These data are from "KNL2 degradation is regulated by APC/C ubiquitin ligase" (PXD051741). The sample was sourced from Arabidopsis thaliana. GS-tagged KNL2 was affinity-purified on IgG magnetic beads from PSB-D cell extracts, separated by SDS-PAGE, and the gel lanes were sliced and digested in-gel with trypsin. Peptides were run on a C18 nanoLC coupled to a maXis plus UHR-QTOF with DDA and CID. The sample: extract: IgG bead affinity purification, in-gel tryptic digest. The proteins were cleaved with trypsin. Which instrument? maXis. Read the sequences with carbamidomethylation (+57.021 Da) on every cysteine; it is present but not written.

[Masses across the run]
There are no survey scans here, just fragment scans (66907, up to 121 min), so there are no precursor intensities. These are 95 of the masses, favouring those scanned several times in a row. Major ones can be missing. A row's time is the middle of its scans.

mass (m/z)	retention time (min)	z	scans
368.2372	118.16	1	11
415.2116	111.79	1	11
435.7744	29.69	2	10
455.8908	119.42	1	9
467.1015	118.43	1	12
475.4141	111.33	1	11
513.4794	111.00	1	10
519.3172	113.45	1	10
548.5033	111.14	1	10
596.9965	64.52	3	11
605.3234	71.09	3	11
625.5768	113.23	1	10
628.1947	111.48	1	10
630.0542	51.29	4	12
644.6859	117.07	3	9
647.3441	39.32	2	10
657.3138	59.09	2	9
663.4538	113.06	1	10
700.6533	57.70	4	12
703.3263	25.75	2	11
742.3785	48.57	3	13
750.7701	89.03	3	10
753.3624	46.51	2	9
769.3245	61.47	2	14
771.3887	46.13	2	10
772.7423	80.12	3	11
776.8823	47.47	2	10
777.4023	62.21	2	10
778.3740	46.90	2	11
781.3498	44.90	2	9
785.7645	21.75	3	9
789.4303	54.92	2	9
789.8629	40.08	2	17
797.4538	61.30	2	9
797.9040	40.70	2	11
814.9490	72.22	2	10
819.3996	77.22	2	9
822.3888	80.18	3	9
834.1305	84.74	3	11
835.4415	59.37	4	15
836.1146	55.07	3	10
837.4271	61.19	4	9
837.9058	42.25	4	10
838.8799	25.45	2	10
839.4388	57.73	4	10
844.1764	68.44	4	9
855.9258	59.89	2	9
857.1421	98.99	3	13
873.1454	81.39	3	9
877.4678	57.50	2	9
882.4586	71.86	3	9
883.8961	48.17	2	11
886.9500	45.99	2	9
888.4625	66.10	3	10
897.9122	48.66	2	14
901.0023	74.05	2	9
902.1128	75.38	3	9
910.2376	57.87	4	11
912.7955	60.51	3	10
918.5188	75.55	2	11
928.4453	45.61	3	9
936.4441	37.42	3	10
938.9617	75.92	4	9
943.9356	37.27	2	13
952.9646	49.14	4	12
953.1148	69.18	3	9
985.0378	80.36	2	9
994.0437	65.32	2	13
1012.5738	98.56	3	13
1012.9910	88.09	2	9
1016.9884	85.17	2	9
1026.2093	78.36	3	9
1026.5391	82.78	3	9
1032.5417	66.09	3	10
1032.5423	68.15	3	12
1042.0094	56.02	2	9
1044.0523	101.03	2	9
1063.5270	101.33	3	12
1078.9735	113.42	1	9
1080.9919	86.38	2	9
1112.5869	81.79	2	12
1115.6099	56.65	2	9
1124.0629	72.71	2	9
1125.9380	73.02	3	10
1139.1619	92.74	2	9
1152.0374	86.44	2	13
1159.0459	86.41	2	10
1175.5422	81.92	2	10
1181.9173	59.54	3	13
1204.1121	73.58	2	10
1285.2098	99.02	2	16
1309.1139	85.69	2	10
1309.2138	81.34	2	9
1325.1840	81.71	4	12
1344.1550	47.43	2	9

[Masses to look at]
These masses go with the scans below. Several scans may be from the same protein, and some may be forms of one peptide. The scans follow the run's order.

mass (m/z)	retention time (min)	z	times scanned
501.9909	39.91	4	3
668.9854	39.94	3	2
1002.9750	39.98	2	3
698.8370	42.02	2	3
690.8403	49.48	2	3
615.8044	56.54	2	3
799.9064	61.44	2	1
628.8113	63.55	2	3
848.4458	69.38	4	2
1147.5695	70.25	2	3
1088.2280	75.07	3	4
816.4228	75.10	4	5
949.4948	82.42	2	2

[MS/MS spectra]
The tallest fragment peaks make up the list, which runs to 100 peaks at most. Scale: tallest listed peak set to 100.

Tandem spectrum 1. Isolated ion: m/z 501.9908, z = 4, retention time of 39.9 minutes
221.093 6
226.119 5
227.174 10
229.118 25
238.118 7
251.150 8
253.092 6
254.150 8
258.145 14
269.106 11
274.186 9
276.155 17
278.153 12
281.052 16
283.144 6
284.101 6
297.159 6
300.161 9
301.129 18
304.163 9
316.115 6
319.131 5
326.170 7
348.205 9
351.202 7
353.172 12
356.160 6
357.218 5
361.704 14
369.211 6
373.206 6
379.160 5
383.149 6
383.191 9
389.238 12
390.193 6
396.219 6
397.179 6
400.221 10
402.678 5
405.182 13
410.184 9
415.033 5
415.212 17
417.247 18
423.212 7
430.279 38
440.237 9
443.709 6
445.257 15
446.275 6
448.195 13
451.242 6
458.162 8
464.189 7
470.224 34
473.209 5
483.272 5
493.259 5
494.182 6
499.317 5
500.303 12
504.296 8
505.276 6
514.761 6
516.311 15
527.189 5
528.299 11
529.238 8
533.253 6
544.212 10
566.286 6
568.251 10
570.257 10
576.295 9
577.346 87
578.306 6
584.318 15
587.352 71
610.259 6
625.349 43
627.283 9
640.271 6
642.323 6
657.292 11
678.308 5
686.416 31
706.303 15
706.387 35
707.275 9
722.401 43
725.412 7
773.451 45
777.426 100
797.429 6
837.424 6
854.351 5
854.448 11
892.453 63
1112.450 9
Possible identities:
1. GPQFFYHYQDPPLHMK | strong, 90%
From: La-related protein 1C (LARP1C, Q94K80)
Assignments:
mz,ion
278.153,y2
361.704,y6++
415.212,y3
528.299,y4
625.349,y5
722.401,y6
837.424,y7

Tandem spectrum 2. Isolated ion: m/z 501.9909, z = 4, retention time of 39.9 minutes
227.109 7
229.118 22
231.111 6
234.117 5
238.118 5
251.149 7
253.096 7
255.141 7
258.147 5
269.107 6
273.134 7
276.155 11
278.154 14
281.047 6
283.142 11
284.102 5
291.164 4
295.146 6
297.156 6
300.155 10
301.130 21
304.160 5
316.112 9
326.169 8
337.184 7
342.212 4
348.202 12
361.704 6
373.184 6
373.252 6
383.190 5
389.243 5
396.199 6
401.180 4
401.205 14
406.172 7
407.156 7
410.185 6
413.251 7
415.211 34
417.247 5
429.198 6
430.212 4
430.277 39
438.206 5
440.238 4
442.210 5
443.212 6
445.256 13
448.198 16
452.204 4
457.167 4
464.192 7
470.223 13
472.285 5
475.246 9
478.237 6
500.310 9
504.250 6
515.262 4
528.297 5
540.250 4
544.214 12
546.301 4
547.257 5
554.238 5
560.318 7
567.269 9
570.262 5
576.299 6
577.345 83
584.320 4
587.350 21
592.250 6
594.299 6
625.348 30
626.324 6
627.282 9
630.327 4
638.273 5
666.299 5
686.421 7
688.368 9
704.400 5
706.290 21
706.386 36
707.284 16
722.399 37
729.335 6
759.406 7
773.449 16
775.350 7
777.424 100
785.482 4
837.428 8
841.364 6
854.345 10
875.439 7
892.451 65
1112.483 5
Same precursor as scan 1 and at about the same time. Shared peaks include scan 1's y2, y3, y4, y5, y6, y6++ and y7.
Possible identities:
1. GPQFFYHYQDPPLHMK | strong, 90%
From: La-related protein 1C (LARP1C, Q94K80)
Assignments:
mz,ion
255.141,a3
278.154,y2
283.142,b3
361.704,y6++
415.211,y3
430.212,b4
528.297,y4
625.348,y5
722.399,y6
837.428,y7

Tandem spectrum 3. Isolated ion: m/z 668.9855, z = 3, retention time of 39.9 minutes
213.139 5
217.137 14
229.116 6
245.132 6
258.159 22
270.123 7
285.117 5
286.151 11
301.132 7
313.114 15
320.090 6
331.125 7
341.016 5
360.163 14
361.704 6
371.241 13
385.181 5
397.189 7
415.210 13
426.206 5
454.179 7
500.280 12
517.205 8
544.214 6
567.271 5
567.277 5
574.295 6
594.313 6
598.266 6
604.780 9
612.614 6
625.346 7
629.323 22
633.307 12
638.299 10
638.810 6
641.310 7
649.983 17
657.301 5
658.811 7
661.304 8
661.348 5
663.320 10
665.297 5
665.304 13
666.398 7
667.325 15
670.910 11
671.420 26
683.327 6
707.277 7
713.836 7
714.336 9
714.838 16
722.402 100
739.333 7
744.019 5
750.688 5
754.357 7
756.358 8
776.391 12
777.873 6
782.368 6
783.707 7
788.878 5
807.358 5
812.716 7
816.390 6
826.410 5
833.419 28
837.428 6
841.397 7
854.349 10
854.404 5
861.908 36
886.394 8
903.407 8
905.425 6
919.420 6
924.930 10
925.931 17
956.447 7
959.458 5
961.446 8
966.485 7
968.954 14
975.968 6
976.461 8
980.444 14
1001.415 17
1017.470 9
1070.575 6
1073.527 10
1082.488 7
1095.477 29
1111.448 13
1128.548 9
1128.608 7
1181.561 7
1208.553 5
The same neutral mass as scan 2, at another charge and at about the same time. Shared peaks include that scan's y3, y5, y6, y6++ and y7.
Possible identities:
1. GPQFFYHYQDPPLHMK | very strong, 99%
From: La-related protein 1C (LARP1C, Q94K80)
Assignments:
mz,ion
361.704,y6++
415.210,y3
544.214,internal HYQD
625.346,y5
633.307,y10++
714.838,y11++
722.402,y6
739.333,b12++
837.428,y7
861.908,y13++
925.931,y14++
1128.548,y9

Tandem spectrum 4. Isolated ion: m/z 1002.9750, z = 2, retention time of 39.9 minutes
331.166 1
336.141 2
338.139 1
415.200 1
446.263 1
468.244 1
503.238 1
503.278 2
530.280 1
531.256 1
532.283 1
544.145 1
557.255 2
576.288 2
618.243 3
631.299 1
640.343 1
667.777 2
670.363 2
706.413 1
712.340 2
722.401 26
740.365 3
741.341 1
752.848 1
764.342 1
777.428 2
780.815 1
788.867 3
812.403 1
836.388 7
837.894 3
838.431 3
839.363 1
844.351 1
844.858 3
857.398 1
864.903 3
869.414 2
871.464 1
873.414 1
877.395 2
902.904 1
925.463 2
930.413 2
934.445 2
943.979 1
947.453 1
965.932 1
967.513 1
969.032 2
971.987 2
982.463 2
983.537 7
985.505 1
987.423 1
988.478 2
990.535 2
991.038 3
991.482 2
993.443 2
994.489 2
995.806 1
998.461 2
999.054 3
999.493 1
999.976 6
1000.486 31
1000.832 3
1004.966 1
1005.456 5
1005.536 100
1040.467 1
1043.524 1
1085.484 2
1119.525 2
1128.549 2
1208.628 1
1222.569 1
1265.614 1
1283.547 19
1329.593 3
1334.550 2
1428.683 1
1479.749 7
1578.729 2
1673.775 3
Possible identities:
1. GPQFFYHYQDPPLHMK | weak, 60%
From: La-related protein 1C (LARP1C, Q94K80), if the peptide is right
Assignments:
mz,ion
722.401,y6
877.395,b7
965.932,y15-NH3++
1040.467,b8
1128.549,y9
1265.614,y10
1283.547,b10
1428.683,y11

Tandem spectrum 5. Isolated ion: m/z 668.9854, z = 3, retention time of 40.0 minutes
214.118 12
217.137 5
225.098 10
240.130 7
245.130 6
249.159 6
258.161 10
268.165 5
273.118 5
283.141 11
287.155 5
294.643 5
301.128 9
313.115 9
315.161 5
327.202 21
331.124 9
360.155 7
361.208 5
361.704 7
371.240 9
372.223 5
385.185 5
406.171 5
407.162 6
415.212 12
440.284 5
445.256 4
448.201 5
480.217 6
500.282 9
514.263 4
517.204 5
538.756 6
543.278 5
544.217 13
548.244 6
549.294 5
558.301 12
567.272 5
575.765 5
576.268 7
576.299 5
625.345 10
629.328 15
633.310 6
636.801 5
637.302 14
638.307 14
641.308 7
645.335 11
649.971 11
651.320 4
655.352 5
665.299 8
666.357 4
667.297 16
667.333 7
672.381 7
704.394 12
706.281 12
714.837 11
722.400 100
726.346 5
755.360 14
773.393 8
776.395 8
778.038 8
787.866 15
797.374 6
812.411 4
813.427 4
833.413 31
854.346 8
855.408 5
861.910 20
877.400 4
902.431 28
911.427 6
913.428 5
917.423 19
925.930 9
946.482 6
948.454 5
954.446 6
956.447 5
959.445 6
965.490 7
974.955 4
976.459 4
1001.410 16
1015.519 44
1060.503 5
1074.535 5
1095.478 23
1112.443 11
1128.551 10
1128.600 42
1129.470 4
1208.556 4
Same neutral mass as scan 2, in a different charge state and at about the same time. Recurring here: scan 2's b3, y3, y5, y6 and y6++.
Possible identities:
1. GPQFFYHYQDPPLHMK | very strong, 99%
From: La-related protein 1C (LARP1C, Q94K80)
Assignments:
mz,ion
283.141,b3
361.704,y6++
415.212,y3
445.256,internal PPLH
448.201,internal FYH
544.217,internal HYQD
575.765,b9-H2O++
576.299,internal PPLHM
625.345,y5
633.310,y10++
714.837,y11++
722.400,y6
855.408,b14-H2O++
861.910,y13++
877.400,b7
917.423,y14-NH3++
925.930,y14++
948.454,y8-NH3
965.490,y8
1128.551,y9

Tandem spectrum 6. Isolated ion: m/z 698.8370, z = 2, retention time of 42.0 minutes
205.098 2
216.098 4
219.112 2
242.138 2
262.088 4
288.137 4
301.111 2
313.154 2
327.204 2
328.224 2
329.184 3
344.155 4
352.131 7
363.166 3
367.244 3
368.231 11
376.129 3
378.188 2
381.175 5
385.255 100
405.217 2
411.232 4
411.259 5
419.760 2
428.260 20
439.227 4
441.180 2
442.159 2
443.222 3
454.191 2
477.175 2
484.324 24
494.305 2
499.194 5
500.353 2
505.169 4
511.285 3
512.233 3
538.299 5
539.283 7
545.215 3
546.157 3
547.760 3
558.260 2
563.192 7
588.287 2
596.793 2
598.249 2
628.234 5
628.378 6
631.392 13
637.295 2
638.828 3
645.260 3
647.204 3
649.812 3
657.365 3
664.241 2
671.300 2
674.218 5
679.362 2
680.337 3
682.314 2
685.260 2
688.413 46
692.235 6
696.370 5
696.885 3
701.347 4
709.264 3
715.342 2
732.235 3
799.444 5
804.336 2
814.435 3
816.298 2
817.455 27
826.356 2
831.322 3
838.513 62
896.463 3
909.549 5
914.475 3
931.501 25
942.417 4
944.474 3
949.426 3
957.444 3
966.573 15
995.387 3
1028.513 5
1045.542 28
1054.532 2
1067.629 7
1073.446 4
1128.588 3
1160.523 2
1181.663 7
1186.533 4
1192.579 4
Possible identities:
1. GFM(ox)NNEGFVPLR | very strong, 99%
From: La-related protein 1C (LARP1C, Q94K80)
Assignments:
mz,ion
205.098,b2
262.088,internal M(ox)N
288.137,b3-CH4SO
352.131,b3
367.244,y3-H2O
368.231,y3-NH3
376.129,internal M(ox)NN
385.255,y3
484.324,y4
505.169,internal M(ox)NNE
563.192,b5-NH3
596.793,y10++
631.392,y5
645.260,b6-CH4SO
688.413,y6
692.235,b6-NH3
709.264,b6
799.444,y7-H2O
817.455,y7
914.475,y8-NH3
931.501,y8
995.387,b9-NH3
1028.513,y9-NH3
1045.542,y9
1192.579,y10
Likely also present: VLNTGAPITVPVGR/2 at m/z 697.41, with b3 327.204, y4 428.260, y6 628.378, y8 838.513, y9 909.549, y10 966.573, y12 1181.663

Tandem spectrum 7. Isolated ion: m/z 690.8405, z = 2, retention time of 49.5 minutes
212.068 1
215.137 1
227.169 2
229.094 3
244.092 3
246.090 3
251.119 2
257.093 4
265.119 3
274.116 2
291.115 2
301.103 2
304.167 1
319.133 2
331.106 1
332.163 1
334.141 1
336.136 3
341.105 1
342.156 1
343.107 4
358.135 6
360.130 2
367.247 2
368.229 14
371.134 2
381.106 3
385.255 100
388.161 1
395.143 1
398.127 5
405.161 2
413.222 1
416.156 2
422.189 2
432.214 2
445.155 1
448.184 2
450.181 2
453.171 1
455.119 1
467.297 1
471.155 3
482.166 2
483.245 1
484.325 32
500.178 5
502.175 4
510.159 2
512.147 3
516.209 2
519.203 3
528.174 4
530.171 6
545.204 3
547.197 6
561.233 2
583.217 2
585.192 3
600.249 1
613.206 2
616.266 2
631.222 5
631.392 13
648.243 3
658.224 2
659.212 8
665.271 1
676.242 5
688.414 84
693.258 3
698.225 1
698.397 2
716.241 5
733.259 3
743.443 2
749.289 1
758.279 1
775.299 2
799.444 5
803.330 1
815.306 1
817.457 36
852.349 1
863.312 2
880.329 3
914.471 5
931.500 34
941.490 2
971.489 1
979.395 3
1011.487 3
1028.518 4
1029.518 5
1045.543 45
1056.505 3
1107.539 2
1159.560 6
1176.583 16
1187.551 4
Compared with scan 6, the neutral mass is about 15.99 Da lighter. The peaks in common include scan 6's y3, y4, y5, y6, y7, y8 and y9. Shifted by that mass: that scan's b3 to 336.136, y10 to 1176.583.
Possible identities:
1. GFMNNEGFVPLR | very strong, 99%
From: La-related protein 1C (LARP1C, Q94K80)
Assignments:
mz,ion
229.094,internal NN
244.092,internal NE
246.090,internal MN
304.167,internal GFV
334.141,internal EGF
336.136,b3
358.135,internal NNE
367.247,y3-H2O
368.229,y3-NH3
385.255,y3
422.189,a4
448.184,internal NEGF
450.181,b4
467.297,y4-NH3
484.325,y4
547.197,b5-NH3
631.392,y5
676.242,b6-NH3
688.414,y6
733.259,b7-NH3
799.444,y7-H2O
817.457,y7
880.329,b8-NH3
914.471,y8-NH3
931.500,y8
979.395,b9-NH3
1028.518,y9-NH3
1029.518,y9-NH3 isotope
1045.543,y9
1159.560,y10-NH3
1176.583,y10

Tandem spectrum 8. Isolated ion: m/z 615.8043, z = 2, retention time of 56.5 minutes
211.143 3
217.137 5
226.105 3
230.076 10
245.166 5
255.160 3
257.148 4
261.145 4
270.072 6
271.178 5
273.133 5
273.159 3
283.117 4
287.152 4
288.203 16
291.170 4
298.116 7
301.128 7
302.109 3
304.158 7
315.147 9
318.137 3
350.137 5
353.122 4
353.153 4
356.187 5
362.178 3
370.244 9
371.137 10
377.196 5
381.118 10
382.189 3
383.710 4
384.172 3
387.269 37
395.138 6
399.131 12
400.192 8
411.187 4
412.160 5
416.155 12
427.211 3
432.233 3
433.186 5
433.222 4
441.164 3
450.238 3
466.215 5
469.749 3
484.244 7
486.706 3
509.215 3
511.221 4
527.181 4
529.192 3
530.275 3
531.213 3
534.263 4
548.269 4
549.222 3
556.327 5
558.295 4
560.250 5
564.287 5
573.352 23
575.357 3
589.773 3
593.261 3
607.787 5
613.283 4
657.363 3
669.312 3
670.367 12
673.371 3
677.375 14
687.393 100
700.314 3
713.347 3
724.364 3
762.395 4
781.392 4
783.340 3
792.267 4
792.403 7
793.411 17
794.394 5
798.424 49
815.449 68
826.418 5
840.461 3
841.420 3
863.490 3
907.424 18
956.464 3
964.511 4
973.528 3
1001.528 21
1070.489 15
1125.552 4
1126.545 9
Possible identities:
1. DNWQNWVLR | very strong, 99%
From: La-related protein 1C (LARP1C, Q94K80)
Assignments:
mz,ion
230.076,b2
271.178,y2-NH3
273.133,internal NW-CO
288.203,y2
301.128,internal NW
370.244,y3-NH3
387.269,y3
399.131,b3-NH3
416.155,b3
527.181,b4-NH3
556.327,y4-NH3
558.295,y8++
573.352,y4
670.367,y5-NH3
687.393,y5
798.424,y6-NH3
815.449,y6
1001.528,y7

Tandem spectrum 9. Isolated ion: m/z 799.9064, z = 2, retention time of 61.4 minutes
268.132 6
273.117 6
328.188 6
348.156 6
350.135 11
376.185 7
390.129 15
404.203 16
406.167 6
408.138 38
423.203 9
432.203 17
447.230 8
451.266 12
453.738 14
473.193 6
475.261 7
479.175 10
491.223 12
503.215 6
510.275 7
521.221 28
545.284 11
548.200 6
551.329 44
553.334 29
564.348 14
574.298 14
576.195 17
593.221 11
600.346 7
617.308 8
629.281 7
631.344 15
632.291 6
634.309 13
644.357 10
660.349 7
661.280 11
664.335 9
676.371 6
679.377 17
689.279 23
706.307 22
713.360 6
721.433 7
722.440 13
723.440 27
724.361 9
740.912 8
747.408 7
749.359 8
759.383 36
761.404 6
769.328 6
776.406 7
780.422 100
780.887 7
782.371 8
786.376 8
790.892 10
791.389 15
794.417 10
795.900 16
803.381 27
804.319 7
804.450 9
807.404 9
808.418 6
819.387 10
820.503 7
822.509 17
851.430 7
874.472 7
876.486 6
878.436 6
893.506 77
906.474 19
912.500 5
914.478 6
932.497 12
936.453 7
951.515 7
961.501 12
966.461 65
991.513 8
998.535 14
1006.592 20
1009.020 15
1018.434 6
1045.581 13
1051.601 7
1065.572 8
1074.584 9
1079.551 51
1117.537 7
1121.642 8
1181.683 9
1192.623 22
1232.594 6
Possible identities:
1. FSDENLITDIYLR | very strong, 99%
From: La-related protein 1C (LARP1C, Q94K80)
Assignments:
mz,ion
350.135,b3
451.266,y3
479.175,b4
564.348,y4
576.195,b5-NH3
593.221,b5
679.377,y5
689.279,b6-NH3
706.307,b6
780.422,y6
790.892,precursor-H2O++
791.389,precursor-NH3++
819.387,b7
876.486,y7-NH3
893.506,y7
1006.592,y8
1018.434,b9-NH3

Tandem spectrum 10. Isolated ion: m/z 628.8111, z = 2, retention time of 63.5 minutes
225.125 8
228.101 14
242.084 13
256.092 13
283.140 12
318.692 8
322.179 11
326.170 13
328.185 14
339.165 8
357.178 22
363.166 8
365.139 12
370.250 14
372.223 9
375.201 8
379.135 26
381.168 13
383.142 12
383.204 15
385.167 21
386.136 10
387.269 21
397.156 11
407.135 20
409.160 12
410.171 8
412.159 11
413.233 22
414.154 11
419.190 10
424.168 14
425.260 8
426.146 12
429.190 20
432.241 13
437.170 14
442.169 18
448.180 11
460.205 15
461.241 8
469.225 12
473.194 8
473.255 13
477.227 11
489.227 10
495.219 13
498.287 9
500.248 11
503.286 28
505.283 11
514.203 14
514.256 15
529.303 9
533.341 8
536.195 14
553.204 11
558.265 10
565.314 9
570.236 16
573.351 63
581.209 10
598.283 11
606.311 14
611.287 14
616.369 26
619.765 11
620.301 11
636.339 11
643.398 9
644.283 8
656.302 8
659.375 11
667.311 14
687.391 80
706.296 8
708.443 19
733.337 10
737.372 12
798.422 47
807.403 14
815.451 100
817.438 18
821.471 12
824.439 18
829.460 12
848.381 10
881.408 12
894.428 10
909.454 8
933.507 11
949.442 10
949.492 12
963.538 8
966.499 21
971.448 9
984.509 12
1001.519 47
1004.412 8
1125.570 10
Compared with scan 8, this peptide measures about 26.01 Da heavier. Shared peaks include scan 8's y3, y4, y5, y6 and y7. Shifted by that mass: that scan's b2 to 256.092, b3 to 442.169.
Possible identities:
1. (+26)-DNWQNWVLR | strong, 85%
From: La-related protein 1C (LARP1C, Q94K80)
Assignments:
mz,ion
228.101,a2
256.092,b2
370.250,y3-NH3
387.269,y3
424.168,b3-H2O
429.190,internal NWQ
442.169,b3
553.204,b4-NH3
570.236,b4
573.351,y4
620.301,precursor-NH3++
687.391,y5
798.422,y6-NH3
815.451,y6
984.509,y7-NH3
1001.519,y7

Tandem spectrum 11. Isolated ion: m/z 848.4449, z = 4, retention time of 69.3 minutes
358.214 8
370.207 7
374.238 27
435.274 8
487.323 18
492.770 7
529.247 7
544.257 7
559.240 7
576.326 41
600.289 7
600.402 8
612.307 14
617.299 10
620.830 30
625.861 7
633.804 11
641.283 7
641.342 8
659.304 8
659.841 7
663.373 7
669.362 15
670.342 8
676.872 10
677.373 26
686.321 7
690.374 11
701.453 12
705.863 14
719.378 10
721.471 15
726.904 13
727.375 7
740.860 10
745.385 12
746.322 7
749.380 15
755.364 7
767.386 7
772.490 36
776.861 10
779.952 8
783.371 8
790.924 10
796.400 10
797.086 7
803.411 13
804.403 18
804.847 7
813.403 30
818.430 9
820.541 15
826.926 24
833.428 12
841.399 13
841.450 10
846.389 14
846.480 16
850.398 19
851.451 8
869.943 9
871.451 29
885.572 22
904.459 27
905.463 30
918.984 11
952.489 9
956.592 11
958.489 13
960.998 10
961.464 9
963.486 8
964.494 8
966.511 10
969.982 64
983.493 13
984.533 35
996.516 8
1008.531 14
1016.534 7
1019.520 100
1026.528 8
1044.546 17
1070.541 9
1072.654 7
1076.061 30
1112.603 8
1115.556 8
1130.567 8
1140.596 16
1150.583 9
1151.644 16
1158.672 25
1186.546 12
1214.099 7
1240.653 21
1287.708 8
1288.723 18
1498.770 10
Possible identities:
1. KVAELTDNIQQIVEALQNSPHVEVQGDFIR | strong, 90%
From: La-related protein 1C (LARP1C, Q94K80)
Assignments:
mz,ion
370.207,internal IQQ
435.274,y3
492.770,b9++
620.830,b11++
677.373,b12++
726.904,b13++
740.860,y13-NH3++
749.380,y13++
804.403,y14-H2O++
813.403,y14++
818.430,b15-NH3++
869.943,y15++
871.451,b8
905.463,y16++
961.464,y17-NH3++
963.486,y8
964.494,y8 isotope
969.982,y17++
984.533,b9
1019.520,y18++
1044.546,y9-H2O
1076.061,y19++
1240.653,b11

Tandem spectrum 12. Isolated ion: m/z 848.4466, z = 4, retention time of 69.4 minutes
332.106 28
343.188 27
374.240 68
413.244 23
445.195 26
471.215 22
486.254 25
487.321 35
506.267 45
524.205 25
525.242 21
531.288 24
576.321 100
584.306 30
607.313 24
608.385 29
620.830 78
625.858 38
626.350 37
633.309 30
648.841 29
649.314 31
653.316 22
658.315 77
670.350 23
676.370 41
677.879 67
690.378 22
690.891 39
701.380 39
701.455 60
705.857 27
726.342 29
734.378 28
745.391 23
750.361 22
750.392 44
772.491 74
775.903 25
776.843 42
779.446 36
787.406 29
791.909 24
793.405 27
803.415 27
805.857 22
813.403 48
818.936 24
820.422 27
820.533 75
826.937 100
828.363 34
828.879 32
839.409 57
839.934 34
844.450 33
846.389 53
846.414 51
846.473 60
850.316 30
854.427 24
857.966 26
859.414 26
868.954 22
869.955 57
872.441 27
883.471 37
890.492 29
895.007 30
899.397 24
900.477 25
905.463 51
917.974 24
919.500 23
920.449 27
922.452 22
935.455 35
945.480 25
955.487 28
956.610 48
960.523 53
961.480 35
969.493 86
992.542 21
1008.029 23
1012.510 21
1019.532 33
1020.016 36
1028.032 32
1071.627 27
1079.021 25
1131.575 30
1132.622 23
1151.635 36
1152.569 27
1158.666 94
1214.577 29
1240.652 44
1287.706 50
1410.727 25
The same precursor as scan 11 and at about the same time. The peaks in common include scan 11's b11, b11++, y14++, y15++, y16++ and y18++.
Possible identities:
1. KVAELTDNIQQIVEALQNSPHVEVQGDFIR | weak, 60%
From: La-related protein 1C (LARP1C, Q94K80), if the peptide is right
Assignments:
mz,ion
607.313,y5
620.830,b11++
648.841,y11++
813.403,y14++
826.937,b15++
854.427,b8-NH3
869.955,y15++
883.471,b16++
905.463,y16++
945.480,y8-H2O
961.480,y17-NH3++
1019.532,y18++
1131.575,y20-NH3++
1240.652,b11

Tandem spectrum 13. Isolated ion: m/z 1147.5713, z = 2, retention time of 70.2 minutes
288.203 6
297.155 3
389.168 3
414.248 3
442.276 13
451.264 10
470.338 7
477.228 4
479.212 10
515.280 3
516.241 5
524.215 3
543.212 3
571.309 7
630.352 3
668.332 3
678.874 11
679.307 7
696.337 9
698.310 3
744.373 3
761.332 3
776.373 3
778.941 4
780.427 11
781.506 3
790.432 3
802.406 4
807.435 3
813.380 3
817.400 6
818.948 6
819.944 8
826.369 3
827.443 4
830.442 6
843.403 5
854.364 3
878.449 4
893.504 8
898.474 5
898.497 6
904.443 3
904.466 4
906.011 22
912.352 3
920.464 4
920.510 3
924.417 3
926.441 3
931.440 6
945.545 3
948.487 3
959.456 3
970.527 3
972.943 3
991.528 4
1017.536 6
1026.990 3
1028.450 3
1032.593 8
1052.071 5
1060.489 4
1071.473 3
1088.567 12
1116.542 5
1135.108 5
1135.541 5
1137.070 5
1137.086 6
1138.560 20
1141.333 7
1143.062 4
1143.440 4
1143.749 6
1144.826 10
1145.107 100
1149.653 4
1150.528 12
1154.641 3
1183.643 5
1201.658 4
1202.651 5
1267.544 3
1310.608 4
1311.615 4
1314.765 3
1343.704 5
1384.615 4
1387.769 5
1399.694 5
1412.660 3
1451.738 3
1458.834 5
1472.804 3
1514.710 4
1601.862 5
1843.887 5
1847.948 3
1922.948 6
Compared with scan 9, the neutral mass is about 695.33 Da heavier. The peaks in common include scan 9's y3, y6 and y7. Shifted by that mass: that scan's b7 to 1514.710 (b12 here).
Possible identities:
1. QIQYYFSDENLITDIYLR | strong, 90%
From: La-related protein 1C (LARP1C, Q94K80)
Assignments:
mz,ion
288.203,y2
451.264,y3
516.241,b4-NH3
679.307,b5-NH3
696.337,b5
780.427,y6
826.369,b6-NH3
843.403,b6
893.504,y7
1026.990,y16++
1028.450,b8-NH3
1138.560,precursor-H2O++
1384.615,b11-NH3
1451.738,y12
1514.710,b12
1843.887,b15

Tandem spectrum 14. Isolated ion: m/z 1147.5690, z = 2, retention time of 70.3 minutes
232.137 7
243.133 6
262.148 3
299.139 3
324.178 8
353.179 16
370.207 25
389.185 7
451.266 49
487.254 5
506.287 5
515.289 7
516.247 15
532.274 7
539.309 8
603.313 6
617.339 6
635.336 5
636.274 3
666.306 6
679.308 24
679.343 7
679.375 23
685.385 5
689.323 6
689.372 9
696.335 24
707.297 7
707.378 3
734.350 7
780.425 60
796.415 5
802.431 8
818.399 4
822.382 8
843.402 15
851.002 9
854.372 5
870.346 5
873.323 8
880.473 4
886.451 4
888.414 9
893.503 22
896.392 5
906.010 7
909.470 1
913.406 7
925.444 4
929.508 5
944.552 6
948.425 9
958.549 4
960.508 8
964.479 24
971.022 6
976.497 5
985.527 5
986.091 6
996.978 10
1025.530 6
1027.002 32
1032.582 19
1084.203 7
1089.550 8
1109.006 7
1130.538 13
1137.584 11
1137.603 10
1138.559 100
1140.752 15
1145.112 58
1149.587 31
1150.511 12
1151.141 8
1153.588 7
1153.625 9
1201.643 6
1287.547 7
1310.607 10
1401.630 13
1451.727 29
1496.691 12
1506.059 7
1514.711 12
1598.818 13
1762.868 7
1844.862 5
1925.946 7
The same precursor as scan 13 and at about the same time. Recurring here: that scan's b5, b6, b12, y3, y6, y7, y12 and y16++.
Possible identities:
1. QIQYYFSDENLITDIYLR | strong, 90%
From: La-related protein 1C (LARP1C, Q94K80)
Assignments:
mz,ion
353.179,b3-NH3
370.207,b3
451.266,y3
516.247,b4-NH3
679.308,b5-NH3
679.375,y5
696.335,b5
780.425,y6
843.402,b6
893.503,y7
913.406,b7-NH3
1027.002,y16++
1138.559,precursor-H2O++
1401.630,b11
1451.727,y12
1496.691,b12-H2O
1514.711,b12
1598.818,y13

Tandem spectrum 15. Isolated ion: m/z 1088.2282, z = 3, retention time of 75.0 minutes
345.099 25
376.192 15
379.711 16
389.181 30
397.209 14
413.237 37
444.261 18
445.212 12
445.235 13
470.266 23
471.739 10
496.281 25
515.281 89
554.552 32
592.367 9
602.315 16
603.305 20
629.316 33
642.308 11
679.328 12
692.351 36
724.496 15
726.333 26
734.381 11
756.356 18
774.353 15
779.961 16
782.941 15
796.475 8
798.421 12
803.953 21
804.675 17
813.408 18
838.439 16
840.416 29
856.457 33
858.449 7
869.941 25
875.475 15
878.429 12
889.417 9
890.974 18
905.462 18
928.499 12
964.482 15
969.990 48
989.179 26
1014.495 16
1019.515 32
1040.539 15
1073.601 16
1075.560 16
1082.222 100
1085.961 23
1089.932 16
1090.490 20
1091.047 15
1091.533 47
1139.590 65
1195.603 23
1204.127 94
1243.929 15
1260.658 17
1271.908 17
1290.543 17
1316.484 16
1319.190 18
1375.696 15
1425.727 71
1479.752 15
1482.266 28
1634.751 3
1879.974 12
Compared with scan 11, the neutral mass is about 128.09 Da lighter. The peaks in common include scan 11's y14++, y15++, y16++, y17++ and y18++. Shifted by that mass: that scan's b9 to 856.457 (b8 here).
Possible identities:
1. VAELTDNIQQIVEALQNSPHVEVQGDFIR | strong, 90%
From: La-related protein 1C (LARP1C, Q94K80)
Assignments:
mz,ion
413.237,b4
496.281,b5-H2O
629.316,b6
692.351,y12++
726.333,b7-NH3
813.408,y14++
838.439,b8-H2O
856.457,b8
869.941,y15++
905.462,y16++
969.990,y17++
1019.515,y18++
1082.222,precursor-H2O+++
1195.603,y21-NH3++
1204.127,y21++
1260.658,y22++
1425.727,y25++
1479.752,y13-H2O
1482.266,y26++
1879.974,b17

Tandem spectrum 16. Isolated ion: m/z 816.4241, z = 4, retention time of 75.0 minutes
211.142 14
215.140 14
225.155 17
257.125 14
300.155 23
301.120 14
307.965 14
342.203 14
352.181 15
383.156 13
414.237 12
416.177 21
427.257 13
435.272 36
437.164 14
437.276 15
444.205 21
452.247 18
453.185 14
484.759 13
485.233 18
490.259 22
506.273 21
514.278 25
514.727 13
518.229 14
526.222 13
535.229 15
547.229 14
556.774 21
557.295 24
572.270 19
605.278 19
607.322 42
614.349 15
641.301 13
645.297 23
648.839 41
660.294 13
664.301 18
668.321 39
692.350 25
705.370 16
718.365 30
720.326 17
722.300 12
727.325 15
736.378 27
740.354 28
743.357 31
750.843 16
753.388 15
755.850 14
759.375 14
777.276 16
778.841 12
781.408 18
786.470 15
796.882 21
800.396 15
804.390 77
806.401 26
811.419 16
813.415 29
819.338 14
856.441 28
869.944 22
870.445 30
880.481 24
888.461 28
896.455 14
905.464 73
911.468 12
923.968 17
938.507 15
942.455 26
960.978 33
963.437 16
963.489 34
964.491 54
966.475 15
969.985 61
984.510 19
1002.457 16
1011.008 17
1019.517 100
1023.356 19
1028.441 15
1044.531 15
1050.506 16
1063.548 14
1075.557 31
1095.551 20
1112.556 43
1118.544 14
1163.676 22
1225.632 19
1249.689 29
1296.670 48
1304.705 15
The same neutral mass as scan 15, at another charge and at about the same time. The peaks in common include that scan's b8, y12++, y14++, y15++, y16++, y17++ and y18++.
Possible identities:
1. VAELTDNIQQIVEALQNSPHVEVQGDFIR | very strong, 99%
From: La-related protein 1C (LARP1C, Q94K80)
Assignments:
mz,ion
215.140,internal LT
257.125,internal QQ
300.155,b3
342.203,internal IVE
435.272,y3
444.205,internal LTDN
607.322,y5
648.839,y11++
692.350,y12++
743.357,b7
804.390,y14-H2O++
813.415,y14++
856.441,b8
869.944,y15++
870.445,y15++ isotope
896.455,y16-H2O++
905.464,y16++
960.978,y17-H2O++
963.489,y8
969.985,y17++
984.510,b9
1011.008,y18-NH3++
1019.517,y18++
1112.556,b10
1225.632,b11
1296.670,y11

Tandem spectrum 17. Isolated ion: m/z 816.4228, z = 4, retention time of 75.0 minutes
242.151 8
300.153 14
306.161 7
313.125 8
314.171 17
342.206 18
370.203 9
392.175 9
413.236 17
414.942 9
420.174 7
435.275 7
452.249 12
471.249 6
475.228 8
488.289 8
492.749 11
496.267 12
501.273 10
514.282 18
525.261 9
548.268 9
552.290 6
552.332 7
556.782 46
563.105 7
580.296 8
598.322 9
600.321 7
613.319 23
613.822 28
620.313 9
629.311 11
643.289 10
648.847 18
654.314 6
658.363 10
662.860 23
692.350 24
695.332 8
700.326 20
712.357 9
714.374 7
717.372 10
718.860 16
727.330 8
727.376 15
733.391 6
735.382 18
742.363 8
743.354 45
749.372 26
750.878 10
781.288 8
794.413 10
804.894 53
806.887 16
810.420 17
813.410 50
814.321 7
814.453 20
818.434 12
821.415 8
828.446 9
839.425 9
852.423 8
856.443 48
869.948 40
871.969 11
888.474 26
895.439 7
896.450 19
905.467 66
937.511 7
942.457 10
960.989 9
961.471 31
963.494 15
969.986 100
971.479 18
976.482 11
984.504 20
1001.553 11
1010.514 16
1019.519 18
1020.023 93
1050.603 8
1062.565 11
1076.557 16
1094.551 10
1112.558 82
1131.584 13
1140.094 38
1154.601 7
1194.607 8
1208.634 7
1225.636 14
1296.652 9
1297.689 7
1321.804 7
The same neutral mass as scan 15, at another charge and at about the same time. Recurring here: scan 15's b6, b8, y12++, y14++, y15++, y16++, y17++ and y18++.
Possible identities:
1. VAELTDNIQQIVEALQNSPHVEVQGDFIR | very strong, 99%
From: La-related protein 1C (LARP1C, Q94K80)
Assignments:
mz,ion
242.151,internal IQ
300.153,b3
314.171,internal AEL
413.236,b4
435.275,y3
496.267,b5-H2O
514.282,b5
580.296,y15+++
600.321,y10++
629.311,b6
648.847,y11++
692.350,y12++
717.372,y6-H2O
735.382,y6
743.354,b7
749.372,y13++
804.894,y14-NH3++
813.410,y14++
828.446,a8
839.425,b8-NH3
856.443,b8
869.948,y15++
896.450,y16-H2O++
905.467,y16++
960.989,y17-H2O++
961.471,y17-NH3++
963.494,y8
969.986,y17++
984.504,b9
1010.514,y18-H2O++
1019.519,y18++
1062.565,y9
1094.551,b10-H2O
1112.558,b10
1131.584,y20-NH3++
1140.094,y20++
1208.634,b11-NH3
1225.636,b11
1296.652,y11

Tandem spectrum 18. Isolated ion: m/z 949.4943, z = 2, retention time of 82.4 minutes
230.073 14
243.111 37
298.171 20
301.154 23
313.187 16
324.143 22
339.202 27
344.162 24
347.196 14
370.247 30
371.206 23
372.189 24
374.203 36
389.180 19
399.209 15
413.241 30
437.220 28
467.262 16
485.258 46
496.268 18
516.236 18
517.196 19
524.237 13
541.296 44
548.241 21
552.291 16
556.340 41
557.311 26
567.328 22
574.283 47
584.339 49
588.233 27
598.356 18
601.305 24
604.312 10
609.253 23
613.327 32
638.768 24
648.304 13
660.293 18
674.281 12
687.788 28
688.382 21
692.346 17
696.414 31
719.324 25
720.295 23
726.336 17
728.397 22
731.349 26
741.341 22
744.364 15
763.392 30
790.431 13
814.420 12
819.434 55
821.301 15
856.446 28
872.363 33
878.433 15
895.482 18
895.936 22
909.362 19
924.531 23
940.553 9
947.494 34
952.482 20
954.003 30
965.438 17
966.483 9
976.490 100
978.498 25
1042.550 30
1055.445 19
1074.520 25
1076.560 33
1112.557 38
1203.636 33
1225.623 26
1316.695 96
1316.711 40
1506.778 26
Relative to scan 17, this peptide measures about 1364.69 Da lighter. The peaks in common include scan 17's b4, b8 and b10.
Possible identities:
1. VAELTDNIQQIVEALQN | moderate, 80%
From: La-related protein 1C (LARP1C, Q94K80), if the peptide is right
Assignments:
mz,ion
374.203,y3
413.241,b4
574.283,y5
726.336,b7-NH3
856.446,b8
966.483,b9-H2O
1042.550,y9
1112.557,b10
1506.778,b14-H2O

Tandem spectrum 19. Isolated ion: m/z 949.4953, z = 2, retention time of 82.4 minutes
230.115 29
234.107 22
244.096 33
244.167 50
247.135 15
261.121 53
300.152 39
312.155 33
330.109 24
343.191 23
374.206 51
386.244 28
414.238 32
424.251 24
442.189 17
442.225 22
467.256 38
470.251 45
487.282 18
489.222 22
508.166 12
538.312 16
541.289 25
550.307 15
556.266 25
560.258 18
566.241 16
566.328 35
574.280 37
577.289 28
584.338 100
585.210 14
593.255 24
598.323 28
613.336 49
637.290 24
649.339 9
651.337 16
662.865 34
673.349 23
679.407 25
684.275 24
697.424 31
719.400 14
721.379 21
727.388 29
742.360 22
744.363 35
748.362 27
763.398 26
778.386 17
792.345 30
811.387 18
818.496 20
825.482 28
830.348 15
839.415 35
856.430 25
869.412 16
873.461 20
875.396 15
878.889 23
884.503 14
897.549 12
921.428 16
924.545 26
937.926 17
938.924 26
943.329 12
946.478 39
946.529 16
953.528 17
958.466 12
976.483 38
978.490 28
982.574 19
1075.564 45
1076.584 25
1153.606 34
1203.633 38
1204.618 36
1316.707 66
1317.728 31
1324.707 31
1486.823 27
Possible identities:
1. VAELTDNIQQIVEALQN | moderate, 80%
From: La-related protein 1C (LARP1C, Q94K80), if the peptide is right
Assignments:
mz,ion
244.096,y2-NH3
261.121,y2
300.152,b3
374.206,y3
556.266,y5-H2O
574.280,y5
673.349,y6
839.415,b8-NH3
856.430,b8
1324.707,b12

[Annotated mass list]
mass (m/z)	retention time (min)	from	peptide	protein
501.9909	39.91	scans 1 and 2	GPQFFYHYQDPPLHMK	LARP1C
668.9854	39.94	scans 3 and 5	GPQFFYHYQDPPLHMK	LARP1C
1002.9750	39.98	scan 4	GPQFFYHYQDPPLHMK (uncertain)	LARP1C, if the peptide is right
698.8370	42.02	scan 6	GFM(ox)NNEGFVPLR	LARP1C
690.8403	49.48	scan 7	GFMNNEGFVPLR	LARP1C
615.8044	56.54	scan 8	DNWQNWVLR	LARP1C
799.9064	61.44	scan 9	FSDENLITDIYLR	LARP1C
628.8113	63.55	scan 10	(+26)-DNWQNWVLR	LARP1C
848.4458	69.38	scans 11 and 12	KVAELTDNIQQIVEALQNSPHVEVQGDFIR	LARP1C
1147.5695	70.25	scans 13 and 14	QIQYYFSDENLITDIYLR	LARP1C
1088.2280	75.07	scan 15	VAELTDNIQQIVEALQNSPHVEVQGDFIR	LARP1C
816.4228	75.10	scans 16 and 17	VAELTDNIQQIVEALQNSPHVEVQGDFIR	LARP1C
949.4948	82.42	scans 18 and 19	VAELTDNIQQIVEALQN (uncertain)	LARP1C, if the peptide is right

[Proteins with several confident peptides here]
- Scans 1, 2, 3, 5, 6, 7, 8, 9, 10, 11, 13, 14, 15, 16 and 17: 7 peptides of La-related protein 1C (LARP1C, Q94K80). These scans cover residues 357-372, 376-405, 412-441 and 444-452 of its 523 residues. Scans 4, 12, 18 and 19 may belong here too.